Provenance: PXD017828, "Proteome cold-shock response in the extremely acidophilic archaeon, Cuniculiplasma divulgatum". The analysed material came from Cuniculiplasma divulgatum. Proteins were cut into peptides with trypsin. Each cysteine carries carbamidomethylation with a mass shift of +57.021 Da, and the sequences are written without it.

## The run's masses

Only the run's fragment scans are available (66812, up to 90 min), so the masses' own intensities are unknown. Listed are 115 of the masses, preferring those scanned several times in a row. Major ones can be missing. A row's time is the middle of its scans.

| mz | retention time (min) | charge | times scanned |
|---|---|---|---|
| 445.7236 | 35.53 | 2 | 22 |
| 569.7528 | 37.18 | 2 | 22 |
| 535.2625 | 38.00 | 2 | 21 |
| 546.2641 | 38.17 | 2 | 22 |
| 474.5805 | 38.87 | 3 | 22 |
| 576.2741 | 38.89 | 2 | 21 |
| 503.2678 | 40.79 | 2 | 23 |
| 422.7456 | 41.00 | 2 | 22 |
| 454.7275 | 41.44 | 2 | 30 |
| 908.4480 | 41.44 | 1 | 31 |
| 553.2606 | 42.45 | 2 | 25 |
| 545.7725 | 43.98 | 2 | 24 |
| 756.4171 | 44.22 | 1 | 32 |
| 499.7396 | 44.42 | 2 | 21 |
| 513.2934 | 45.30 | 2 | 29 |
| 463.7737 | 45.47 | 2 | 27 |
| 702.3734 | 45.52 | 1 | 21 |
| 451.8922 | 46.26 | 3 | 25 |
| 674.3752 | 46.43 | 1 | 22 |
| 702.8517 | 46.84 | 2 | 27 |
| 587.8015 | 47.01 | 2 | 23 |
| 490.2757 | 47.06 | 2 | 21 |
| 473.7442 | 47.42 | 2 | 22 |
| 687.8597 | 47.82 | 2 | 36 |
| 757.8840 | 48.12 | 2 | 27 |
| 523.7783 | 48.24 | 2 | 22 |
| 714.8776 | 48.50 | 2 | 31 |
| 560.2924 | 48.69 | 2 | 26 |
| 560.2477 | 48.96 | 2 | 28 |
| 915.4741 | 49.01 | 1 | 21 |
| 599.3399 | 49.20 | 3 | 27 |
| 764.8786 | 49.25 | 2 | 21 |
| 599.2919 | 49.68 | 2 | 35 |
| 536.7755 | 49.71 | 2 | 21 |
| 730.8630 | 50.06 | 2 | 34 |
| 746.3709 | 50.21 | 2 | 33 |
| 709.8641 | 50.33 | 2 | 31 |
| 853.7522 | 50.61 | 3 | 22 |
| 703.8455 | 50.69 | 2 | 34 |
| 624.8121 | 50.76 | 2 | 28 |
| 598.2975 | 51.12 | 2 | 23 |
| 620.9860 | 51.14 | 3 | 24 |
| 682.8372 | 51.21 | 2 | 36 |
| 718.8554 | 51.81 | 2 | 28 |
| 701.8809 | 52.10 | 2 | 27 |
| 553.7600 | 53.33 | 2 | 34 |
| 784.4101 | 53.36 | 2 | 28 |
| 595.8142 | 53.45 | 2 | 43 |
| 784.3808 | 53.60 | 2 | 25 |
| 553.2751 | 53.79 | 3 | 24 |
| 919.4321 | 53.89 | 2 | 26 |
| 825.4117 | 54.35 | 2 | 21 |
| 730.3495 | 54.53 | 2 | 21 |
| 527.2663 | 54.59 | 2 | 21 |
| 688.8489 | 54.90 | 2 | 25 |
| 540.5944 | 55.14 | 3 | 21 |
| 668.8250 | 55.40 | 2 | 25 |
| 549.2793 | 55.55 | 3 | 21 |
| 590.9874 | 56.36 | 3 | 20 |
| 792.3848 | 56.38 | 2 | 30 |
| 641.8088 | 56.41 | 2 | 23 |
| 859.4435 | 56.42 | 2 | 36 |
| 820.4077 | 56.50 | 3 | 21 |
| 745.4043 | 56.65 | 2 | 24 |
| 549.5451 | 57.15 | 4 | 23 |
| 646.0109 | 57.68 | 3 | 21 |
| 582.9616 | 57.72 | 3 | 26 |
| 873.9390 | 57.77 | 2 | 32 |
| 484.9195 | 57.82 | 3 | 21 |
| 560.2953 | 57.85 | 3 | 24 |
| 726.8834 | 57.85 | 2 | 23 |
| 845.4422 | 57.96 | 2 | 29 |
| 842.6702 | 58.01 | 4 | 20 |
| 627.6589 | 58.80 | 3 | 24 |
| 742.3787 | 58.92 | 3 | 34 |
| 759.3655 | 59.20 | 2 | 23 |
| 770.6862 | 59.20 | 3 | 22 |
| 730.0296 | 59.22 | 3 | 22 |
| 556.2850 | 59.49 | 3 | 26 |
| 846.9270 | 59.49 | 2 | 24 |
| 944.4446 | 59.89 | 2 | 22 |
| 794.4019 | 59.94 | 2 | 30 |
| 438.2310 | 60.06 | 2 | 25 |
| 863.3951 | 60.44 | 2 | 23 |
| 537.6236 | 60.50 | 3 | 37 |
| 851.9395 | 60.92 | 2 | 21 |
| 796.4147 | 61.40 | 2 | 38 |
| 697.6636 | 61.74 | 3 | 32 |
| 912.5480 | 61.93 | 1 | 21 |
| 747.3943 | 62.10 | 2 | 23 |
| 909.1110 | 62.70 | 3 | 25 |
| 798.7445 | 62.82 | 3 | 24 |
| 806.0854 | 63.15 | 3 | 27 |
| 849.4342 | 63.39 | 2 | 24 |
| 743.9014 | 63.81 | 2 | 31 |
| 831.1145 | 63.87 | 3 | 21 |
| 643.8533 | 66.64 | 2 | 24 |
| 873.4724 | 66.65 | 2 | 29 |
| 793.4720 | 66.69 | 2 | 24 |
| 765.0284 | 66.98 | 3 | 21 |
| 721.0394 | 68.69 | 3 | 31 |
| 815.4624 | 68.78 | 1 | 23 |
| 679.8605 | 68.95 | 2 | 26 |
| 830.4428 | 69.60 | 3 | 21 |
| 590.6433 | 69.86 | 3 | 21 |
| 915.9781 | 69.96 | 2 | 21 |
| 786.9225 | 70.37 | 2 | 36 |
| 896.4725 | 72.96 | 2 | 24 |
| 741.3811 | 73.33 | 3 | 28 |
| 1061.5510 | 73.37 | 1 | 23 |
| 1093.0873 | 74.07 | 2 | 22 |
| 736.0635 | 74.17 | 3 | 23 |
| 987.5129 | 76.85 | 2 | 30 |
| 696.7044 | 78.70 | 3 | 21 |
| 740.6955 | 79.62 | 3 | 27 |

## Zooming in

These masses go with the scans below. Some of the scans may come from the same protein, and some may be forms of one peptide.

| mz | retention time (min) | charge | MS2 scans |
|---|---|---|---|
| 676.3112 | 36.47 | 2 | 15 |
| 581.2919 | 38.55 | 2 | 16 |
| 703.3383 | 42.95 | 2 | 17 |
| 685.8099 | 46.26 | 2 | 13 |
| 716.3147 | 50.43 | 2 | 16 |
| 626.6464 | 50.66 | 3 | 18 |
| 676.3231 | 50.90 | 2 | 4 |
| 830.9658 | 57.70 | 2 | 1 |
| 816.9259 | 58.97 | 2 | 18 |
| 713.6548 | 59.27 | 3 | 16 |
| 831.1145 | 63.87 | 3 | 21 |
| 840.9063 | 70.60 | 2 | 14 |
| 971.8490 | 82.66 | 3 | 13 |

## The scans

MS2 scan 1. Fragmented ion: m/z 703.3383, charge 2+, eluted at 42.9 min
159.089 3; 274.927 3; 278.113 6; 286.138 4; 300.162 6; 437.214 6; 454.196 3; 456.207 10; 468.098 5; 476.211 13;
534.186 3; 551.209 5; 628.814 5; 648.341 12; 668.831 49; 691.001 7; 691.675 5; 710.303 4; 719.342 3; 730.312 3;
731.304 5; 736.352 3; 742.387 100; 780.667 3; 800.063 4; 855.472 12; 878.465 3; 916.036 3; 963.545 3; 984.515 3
Proposed sequence: YNSGEIPQDNIR 0.90
Marked peaks: b2 at 278.113, b5-NH3 at 534.186, b5 at 551.209, y6 at 742.387, y7 at 855.472, y8 at 984.515

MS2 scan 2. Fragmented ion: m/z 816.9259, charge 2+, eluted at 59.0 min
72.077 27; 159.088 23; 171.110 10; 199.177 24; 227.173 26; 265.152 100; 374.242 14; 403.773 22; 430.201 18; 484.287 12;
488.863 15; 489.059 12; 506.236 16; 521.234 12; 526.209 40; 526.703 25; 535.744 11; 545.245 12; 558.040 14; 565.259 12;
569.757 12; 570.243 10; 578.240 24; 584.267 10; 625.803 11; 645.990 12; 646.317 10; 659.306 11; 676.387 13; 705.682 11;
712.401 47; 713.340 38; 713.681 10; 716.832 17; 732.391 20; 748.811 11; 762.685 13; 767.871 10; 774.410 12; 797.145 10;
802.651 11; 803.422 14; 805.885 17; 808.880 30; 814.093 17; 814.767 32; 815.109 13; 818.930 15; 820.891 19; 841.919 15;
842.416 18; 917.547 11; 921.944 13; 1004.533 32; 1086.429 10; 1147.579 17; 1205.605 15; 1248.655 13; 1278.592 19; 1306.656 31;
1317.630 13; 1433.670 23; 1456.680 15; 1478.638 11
Proposed sequence: IAAECAELVVTDTIK 0.60
Marked peaks: b5 at 545.245, y6 at 676.387, y11 at 1248.655

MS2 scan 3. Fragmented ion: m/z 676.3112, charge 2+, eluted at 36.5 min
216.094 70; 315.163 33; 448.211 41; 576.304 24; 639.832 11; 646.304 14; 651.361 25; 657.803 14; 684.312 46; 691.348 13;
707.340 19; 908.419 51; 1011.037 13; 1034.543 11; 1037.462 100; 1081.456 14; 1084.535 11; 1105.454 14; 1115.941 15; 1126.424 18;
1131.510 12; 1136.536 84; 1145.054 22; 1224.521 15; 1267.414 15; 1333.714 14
Proposed sequence: SQVESNMGADSVK 0.90
Marked peaks: b2 at 216.094, b3 at 315.163, y6 at 576.304, y7 at 707.340, y9 at 908.419, y10 at 1037.462, y11 at 1136.536

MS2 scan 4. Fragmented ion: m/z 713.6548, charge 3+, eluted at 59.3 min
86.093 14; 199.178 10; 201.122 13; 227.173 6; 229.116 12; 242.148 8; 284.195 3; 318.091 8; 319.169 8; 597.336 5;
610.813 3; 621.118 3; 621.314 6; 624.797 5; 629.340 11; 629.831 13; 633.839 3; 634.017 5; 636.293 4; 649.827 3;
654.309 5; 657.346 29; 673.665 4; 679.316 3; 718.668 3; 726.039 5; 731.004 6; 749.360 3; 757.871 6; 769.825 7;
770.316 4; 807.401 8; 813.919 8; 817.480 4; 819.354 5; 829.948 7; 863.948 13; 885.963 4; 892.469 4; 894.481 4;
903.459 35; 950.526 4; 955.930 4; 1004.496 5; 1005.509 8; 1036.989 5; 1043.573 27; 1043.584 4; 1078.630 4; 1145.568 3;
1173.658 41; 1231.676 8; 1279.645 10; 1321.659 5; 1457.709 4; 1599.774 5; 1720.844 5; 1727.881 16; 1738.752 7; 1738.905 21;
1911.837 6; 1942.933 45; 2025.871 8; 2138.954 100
Proposed sequence: IDATTVEYNMDHLDASGMR 0.90
Marked peaks: a2 at 201.122, b2 at 229.116, y7 at 749.360, y13^2 at 769.825, y14^2 at 819.354, y17^2 at 955.930, y15 at 1738.752, y18 at 2025.871, p at 2138.954

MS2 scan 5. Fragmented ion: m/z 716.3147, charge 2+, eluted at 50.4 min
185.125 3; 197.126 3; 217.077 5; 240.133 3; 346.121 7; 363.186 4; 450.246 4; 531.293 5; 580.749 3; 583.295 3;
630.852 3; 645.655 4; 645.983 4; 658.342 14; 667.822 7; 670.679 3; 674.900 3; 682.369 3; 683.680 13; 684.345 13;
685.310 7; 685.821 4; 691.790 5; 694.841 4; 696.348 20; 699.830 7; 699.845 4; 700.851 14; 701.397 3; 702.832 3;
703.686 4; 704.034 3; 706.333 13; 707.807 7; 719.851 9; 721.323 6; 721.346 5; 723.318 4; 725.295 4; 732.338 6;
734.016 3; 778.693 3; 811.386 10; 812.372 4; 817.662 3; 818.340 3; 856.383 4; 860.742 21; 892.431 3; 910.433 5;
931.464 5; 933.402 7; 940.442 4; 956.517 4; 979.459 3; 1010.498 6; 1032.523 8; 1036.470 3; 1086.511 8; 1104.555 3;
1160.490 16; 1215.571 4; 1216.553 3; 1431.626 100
Proposed sequence: SEEFQSFDVSEK 0.90
Marked peaks: b3 at 346.121, y3 at 363.186, y6-H2O at 706.333, p-NH3^2 at 707.807, y7 at 811.386, y9 at 1086.511, y10 at 1215.571, p at 1431.626

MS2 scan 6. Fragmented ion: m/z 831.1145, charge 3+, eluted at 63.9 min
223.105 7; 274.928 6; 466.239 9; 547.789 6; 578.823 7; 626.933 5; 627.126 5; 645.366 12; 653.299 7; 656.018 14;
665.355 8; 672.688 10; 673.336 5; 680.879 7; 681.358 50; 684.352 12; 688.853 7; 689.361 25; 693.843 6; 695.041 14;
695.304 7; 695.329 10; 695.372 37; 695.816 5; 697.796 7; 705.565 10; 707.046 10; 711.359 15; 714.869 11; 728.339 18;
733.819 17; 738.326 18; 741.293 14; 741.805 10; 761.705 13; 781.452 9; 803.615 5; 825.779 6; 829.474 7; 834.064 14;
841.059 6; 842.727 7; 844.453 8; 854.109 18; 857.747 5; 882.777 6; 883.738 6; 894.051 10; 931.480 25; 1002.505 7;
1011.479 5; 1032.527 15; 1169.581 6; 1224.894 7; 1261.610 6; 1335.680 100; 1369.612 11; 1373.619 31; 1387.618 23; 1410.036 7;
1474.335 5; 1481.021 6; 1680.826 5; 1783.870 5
Proposed sequence: FLEEVAKPVYLAVTPNTEITEK 0.90
Marked peaks: y8^2 at 466.239, b11^2 at 645.366, b12^2 at 680.879, b6 at 689.361, b15^2 at 829.474, y8 at 931.480, y9 at 1032.527

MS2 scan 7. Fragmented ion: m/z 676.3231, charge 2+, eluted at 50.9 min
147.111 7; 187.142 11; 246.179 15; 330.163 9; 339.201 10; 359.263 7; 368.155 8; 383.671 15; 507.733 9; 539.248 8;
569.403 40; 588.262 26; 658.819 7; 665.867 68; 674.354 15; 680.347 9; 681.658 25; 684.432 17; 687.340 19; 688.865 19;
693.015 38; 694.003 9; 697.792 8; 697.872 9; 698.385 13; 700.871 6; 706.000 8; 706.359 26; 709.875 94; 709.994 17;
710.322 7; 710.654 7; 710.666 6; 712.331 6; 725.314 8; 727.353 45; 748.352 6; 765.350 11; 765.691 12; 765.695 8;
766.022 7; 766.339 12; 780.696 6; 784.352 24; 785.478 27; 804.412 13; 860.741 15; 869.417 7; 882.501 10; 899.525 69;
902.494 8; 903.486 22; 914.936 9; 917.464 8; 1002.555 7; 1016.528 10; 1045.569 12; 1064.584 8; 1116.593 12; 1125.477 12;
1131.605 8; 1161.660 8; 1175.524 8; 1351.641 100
Proposed sequence: LIDDGLVEEPHD 0.30
Marked peaks: y3 at 368.155, y6 at 725.314, y10 at 1125.477, p at 1351.641

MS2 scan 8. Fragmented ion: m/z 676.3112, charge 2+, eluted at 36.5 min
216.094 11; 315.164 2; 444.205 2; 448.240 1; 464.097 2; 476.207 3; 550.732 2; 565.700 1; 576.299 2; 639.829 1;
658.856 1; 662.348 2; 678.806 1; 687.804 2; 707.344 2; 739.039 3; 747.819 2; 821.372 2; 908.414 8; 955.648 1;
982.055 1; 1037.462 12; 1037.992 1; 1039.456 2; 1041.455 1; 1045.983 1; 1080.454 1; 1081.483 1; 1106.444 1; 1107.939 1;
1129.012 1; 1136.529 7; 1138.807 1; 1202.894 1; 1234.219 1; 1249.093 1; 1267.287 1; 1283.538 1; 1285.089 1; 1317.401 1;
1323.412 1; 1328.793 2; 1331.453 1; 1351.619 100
The same precursor as scan 3 and at about the same time. Shared peaks include that scan's b2, b3, y6, y7, y9, y10 and y11.
Proposed sequence: SQVESNMGADSVK 0.99
Marked peaks: b2 at 216.094, b3 at 315.164, b4 at 444.205, y4 at 448.240, y6 at 576.299, y7 at 707.344, y8 at 821.372, y9 at 908.414, y10 at 1037.462, b11 at 1106.444, y11 at 1136.529, p at 1351.619

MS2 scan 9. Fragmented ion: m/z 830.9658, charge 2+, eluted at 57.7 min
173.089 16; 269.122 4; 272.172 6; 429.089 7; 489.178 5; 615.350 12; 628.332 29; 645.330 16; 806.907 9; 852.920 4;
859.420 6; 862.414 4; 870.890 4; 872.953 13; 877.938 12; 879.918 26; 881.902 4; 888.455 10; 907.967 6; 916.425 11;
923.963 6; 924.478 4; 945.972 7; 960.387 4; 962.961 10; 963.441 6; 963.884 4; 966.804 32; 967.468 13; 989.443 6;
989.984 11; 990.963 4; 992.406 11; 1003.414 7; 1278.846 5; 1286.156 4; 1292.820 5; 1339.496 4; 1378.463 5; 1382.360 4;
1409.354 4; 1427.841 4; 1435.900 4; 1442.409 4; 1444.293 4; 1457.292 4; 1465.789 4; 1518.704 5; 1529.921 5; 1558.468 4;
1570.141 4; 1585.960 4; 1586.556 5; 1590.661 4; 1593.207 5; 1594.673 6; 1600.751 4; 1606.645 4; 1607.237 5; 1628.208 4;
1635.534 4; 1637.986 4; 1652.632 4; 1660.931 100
Proposed sequence: unknown

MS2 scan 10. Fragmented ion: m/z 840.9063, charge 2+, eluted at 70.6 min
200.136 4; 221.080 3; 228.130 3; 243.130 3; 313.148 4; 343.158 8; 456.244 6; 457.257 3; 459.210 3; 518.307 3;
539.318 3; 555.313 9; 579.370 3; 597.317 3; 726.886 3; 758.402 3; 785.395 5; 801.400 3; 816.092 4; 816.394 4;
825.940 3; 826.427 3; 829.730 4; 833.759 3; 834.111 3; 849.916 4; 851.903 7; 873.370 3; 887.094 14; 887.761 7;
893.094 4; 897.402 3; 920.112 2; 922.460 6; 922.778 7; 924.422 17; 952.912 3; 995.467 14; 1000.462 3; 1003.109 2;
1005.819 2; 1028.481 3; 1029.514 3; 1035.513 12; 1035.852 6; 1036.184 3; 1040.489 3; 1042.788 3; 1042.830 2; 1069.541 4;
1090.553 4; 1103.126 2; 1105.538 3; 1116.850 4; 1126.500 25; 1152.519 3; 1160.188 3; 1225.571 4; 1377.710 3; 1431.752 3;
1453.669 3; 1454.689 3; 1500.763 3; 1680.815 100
Proposed sequence: NIDLVMAPDDGAFFR 0.99
Marked peaks: a2 at 200.136, b2 at 228.130, b3 at 343.158, b4 at 456.244, b5 at 555.313, y5 at 597.317, y8 at 924.422, y9 at 995.467, y10 at 1126.500, y11 at 1225.571, y13 at 1453.669, p at 1680.815

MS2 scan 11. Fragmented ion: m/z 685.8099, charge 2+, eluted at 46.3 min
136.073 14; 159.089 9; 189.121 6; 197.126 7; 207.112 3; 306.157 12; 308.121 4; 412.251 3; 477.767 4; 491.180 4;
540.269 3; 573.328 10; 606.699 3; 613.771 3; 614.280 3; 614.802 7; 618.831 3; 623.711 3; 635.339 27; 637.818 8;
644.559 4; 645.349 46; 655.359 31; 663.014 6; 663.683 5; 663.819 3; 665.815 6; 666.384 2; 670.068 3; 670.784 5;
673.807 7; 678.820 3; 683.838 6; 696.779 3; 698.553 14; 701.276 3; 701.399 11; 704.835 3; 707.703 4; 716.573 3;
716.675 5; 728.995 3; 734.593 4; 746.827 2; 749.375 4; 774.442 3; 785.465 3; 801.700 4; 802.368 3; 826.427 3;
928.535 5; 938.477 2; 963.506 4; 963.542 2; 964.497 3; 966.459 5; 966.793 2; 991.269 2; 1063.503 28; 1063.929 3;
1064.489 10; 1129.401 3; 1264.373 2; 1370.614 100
Proposed sequence: SGYPDYDPVTEK 0.90
Marked peaks: imm. Y at 136.073, b3 at 308.121, y5 at 573.328, y10^2 at 613.771, y8 at 966.459, y9 at 1063.503, p at 1370.614

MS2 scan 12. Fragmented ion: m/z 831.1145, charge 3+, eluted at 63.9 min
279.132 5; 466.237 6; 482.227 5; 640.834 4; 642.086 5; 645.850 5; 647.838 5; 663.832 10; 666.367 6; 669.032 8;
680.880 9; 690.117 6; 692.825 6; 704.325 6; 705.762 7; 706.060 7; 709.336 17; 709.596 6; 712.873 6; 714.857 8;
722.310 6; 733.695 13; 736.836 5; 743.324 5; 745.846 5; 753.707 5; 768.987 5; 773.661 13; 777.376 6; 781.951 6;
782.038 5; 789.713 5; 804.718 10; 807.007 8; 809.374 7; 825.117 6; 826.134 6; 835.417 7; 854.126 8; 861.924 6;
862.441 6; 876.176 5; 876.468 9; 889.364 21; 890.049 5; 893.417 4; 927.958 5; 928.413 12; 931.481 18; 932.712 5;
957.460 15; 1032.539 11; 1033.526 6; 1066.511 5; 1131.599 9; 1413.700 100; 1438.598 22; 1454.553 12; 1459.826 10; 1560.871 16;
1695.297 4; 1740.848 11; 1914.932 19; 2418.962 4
Same precursor as scan 6 and at about the same time. Recurring here: scan 6's b12^2, y8, y8^2 and y9.
Proposed sequence: FLEEVAKPVYLAVTPNTEITEK 0.60
Marked peaks: y8^2 at 466.237, b12^2 at 680.880, p-H2O^3 at 825.117, y8 at 931.481, y9 at 1032.539, y10 at 1131.599, b13 at 1459.826, b14 at 1560.871

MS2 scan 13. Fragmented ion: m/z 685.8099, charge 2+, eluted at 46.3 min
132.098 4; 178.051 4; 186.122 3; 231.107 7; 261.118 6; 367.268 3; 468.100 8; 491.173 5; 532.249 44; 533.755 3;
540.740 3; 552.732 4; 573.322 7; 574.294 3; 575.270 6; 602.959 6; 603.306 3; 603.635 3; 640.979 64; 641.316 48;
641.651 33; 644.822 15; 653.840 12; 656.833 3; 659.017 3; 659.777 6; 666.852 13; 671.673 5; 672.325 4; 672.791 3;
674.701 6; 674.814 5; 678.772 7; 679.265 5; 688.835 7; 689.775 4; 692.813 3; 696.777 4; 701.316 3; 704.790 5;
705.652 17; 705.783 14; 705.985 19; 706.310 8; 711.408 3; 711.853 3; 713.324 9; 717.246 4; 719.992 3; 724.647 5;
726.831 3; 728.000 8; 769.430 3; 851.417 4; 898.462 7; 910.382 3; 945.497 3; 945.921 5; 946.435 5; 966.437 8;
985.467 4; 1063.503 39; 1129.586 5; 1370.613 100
Proposed sequence: SGYPDYDPVTEK 0.90
Marked peaks: y9^2 at 532.249, y5 at 573.322, y7 at 851.417, y8 at 966.437, p at 1370.613

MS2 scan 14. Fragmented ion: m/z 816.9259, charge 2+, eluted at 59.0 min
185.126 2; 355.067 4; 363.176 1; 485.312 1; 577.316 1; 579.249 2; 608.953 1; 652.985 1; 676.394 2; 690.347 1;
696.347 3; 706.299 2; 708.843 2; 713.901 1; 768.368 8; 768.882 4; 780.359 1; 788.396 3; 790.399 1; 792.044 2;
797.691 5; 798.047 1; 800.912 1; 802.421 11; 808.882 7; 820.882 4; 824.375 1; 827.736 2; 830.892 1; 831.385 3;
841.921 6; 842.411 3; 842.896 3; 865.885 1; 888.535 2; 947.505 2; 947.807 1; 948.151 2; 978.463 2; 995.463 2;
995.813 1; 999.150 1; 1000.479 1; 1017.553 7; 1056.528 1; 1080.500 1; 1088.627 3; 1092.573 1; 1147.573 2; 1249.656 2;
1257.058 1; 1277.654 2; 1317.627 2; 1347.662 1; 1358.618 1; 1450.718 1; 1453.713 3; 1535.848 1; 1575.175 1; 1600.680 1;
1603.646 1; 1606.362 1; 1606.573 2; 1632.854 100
Proposed sequence: IAAECAELVVTDTIK 0.90
Marked peaks: b2 at 185.126, y5 at 577.316, y6 at 676.394, y8 at 888.535, b10 at 1056.528, y10 at 1088.627

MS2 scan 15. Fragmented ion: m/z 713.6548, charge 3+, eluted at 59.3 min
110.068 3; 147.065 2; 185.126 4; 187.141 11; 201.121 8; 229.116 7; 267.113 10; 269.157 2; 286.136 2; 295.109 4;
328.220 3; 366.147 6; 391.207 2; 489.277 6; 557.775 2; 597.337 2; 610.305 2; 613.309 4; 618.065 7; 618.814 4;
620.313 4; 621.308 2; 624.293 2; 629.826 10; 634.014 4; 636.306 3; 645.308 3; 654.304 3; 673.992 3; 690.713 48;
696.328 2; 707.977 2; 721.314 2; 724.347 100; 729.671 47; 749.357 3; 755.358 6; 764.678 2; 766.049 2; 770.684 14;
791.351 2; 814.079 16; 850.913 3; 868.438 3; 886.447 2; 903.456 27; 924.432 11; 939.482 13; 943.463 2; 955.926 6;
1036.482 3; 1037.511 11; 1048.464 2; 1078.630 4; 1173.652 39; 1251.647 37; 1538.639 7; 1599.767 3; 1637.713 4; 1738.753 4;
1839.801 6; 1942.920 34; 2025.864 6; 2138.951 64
The same precursor as scan 4 and at about the same time. The peaks in common include that scan's b2, y7, y15, y17^2 and y18.
Proposed sequence: IDATTVEYNMDHLDASGMR 0.90
Marked peaks: imm. H at 110.068, a2 at 201.121, b2 at 229.116, p-NH3^3 at 707.977, y7 at 749.357, y17^2 at 955.926, y13 at 1538.639, y14 at 1637.713, y15 at 1738.753, y16 at 1839.801, y18 at 2025.864, p at 2138.951

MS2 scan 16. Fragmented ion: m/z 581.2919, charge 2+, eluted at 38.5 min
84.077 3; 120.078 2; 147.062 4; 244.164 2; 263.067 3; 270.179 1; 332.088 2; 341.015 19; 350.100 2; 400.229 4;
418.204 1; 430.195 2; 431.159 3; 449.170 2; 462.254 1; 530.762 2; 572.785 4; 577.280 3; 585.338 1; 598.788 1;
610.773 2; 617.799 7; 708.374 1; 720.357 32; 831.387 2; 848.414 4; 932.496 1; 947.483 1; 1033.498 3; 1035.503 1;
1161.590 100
Proposed sequence: KGDELFNNPK 0.90
Marked peaks: y2 at 244.164, b4 at 430.195, p-NH3^2 at 572.785, y9 at 1033.498, p at 1161.590

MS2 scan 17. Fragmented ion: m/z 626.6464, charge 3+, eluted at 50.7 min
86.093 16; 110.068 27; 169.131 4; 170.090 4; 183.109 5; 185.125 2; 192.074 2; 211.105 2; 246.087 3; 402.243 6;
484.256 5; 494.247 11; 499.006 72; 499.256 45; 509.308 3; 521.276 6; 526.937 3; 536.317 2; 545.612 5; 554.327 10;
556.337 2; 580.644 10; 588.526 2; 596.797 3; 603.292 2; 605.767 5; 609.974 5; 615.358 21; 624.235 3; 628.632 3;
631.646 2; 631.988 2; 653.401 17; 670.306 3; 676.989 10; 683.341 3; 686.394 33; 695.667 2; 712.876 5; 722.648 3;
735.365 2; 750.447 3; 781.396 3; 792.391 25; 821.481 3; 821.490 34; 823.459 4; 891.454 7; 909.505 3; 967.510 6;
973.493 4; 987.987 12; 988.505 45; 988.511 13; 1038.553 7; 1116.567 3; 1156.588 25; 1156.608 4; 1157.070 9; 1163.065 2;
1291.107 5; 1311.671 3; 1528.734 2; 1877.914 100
Proposed sequence: unknown

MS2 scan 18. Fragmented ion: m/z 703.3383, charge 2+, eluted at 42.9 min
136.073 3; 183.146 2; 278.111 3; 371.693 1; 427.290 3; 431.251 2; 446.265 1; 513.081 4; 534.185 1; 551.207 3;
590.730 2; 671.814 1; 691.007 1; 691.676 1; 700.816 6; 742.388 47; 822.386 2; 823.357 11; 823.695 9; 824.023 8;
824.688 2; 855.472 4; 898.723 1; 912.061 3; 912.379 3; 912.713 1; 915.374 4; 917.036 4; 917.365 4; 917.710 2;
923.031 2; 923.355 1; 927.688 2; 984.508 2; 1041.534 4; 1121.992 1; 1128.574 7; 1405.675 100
The same precursor as scan 1 and at about the same time. Shared peaks include scan 1's b2, b5, y6, y7 and y8.
Proposed sequence: YNSGEIPQDNIR 0.90
Marked peaks: imm. Y at 136.073, b2 at 278.111, y6^2 at 371.693, b5-NH3 at 534.185, b5 at 551.207, y6 at 742.388, y7 at 855.472, y8 at 984.508, y9 at 1041.534, y10 at 1128.574, p at 1405.675

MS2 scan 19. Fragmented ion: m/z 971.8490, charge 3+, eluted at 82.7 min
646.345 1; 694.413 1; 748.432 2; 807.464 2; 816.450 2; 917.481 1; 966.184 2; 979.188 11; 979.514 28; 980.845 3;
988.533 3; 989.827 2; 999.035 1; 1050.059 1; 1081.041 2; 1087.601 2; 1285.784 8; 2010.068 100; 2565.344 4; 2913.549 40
Proposed sequence: VGDVPLIGAGIYCGLNGAVVATGLGEEIAK 0.60
Marked peaks: y6 at 646.345, b7 at 694.413, y8 at 816.450, y9 at 917.481, p-NH3^3 at 966.184, y10 at 988.533, y11 at 1087.601, b27-H2O at 2565.344, p at 2913.549

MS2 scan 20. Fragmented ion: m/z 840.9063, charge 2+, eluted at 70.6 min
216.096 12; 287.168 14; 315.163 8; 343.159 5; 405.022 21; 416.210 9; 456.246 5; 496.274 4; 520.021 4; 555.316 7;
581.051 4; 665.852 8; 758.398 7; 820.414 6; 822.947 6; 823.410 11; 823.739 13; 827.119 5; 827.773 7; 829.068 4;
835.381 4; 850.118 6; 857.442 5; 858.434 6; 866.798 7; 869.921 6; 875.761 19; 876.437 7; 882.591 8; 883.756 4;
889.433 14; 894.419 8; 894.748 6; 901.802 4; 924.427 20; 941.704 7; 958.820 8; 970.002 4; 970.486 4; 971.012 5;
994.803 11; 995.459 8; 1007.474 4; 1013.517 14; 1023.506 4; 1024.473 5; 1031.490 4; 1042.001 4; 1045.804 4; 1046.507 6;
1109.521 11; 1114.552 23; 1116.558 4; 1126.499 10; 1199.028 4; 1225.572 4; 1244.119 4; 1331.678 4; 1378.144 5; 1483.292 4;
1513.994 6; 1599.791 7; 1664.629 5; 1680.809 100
Same precursor as scan 10 and at about the same time. The peaks in common include that scan's b3, b4, b5, y8, y9, y10 and y11.
Proposed sequence: NIDLVMAPDDGAFFR 0.90
Marked peaks: a3 at 315.163, b3 at 343.159, b4 at 456.246, b5 at 555.316, y8 at 924.427, y9 at 995.459, y10 at 1126.499, y11 at 1225.572, p at 1680.809

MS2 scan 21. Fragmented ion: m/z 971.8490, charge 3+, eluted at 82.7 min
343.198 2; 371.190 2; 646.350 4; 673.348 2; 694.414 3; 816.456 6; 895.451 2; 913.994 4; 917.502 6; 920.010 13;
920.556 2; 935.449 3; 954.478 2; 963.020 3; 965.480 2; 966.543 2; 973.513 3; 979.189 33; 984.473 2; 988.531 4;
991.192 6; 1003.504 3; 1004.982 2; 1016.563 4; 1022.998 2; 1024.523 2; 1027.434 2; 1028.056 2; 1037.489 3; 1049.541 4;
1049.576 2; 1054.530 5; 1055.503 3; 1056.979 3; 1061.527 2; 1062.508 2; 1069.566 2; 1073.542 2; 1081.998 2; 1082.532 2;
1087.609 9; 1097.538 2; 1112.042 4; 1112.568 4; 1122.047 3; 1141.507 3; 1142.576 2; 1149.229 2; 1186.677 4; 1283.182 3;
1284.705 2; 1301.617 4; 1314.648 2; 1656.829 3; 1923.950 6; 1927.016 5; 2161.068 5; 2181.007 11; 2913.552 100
Proposed sequence: VGDVPLIGAGIYCGLNGAVVATGLGEEIAK 0.90
Marked peaks: a4 at 343.198, b4 at 371.190, y6 at 646.350, b7 at 694.414, y8 at 816.456, y9 at 917.502, y10 at 988.531, y22-NH3^2 at 1073.542, y11 at 1087.609, y12 at 1186.677, b17 at 1656.829, p at 2913.552

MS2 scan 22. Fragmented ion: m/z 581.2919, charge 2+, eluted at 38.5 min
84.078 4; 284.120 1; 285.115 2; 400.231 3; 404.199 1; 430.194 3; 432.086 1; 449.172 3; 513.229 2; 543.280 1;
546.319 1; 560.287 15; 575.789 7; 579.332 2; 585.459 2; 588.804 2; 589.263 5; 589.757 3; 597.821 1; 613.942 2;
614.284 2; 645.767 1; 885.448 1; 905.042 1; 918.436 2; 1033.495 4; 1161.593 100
Proposed sequence: KGDELFNNPK 0.90
Marked peaks: b3-NH3 at 284.120, b4 at 430.194, b5 at 543.280, b8 at 918.436, y9 at 1033.495, p at 1161.593

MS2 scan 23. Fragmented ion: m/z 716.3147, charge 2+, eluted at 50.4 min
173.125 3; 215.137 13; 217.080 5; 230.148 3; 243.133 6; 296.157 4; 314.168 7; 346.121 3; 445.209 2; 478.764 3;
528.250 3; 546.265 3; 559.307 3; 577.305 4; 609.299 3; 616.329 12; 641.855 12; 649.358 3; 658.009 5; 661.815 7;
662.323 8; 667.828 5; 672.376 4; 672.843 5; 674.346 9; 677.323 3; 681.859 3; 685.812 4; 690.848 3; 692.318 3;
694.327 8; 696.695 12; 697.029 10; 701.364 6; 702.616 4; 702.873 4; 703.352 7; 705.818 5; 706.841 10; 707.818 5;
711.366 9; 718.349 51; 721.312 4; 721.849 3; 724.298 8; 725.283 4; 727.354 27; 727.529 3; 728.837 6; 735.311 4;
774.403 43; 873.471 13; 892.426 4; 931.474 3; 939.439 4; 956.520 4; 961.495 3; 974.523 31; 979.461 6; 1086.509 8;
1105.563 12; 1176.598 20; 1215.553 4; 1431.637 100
The same precursor as scan 5 and at about the same time. The peaks in common include that scan's b3, y9 and y10.
Proposed sequence: SEEFQSFDVSEK 0.90
Marked peaks: b2 at 217.080, b3 at 346.121, y8 at 939.439, y9 at 1086.509, y10 at 1215.553

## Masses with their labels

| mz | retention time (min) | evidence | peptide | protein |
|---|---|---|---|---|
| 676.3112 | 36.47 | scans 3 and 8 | SQVESNMGADSVK | Aldo/keto reductase (A0A1N5UPF3) |
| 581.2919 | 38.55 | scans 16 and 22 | KGDELFNNPK | Aldo/keto reductase (A0A1N5UPF3) |
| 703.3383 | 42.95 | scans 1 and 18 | YNSGEIPQDNIR | Aldo/keto reductase (A0A1N5UPF3) |
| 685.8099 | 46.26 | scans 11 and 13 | SGYPDYDPVTEK | Plant-type L-asparaginase (A0A1N5SE32) |
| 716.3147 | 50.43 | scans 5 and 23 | SEEFQSFDVSEK | GTP:adenosylcobinamide-phosphate guanylyltransferase (A0A1N5VAZ7) |
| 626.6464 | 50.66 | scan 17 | unassigned | - |
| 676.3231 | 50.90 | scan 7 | LIDDGLVEEPHD (only a guess) | Plant-type L-asparaginase (A0A1N5SE32), if the peptide is right |
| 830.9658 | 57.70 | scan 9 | unassigned | - |
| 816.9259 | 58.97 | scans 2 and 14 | IAAECAELVVTDTIK | ribose-phosphate diphosphokinase (A0A1N5WLW8) |
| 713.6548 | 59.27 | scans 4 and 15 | IDATTVEYNMDHLDASGMR | ribose-phosphate diphosphokinase (A0A1N5WLW8) |
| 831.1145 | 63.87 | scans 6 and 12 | FLEEVAKPVYLAVTPNTEITEK | GTP:adenosylcobinamide-phosphate guanylyltransferase (A0A1N5VAZ7) |
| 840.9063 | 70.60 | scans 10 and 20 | NIDLVMAPDDGAFFR | ribose-phosphate diphosphokinase (A0A1N5WLW8) |
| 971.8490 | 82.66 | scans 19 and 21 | VGDVPLIGAGIYCGLNGAVVATGLGEEIAK | Plant-type L-asparaginase (A0A1N5SE32) |

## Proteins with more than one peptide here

- Scans 1, 3, 8, 16, 18 and 22: 3 peptides of Aldo/keto reductase (CPM_1062, A0A1N5UPF3). These scans cover residues 211-232 and 278-290 of its 310 residues.
- Scans 4, 10, 14, 15 and 20: 3 peptides of ribose-phosphate diphosphokinase (CSP5_1868, A0A1N5WLW8). These scans cover residues 153-167, 187-205 and 251-265 of its 284 residues. Scan 2 may belong here too.
- Scans 5, 6 and 23: 2 peptides of GTP:adenosylcobinamide-phosphate guanylyltransferase (CSP5_1294, A0A1N5VAZ7). These scans cover residues 36-57 and 142-153 of its 176 residues. Scan 12 may belong here too.
- Scans 11, 13 and 21: 2 peptides of Plant-type L-asparaginase (CPM_0155, A0A1N5SE32). These scans cover residues 116-127 and 195-224 of its 281 residues. Scans 7 and 19 may belong here too.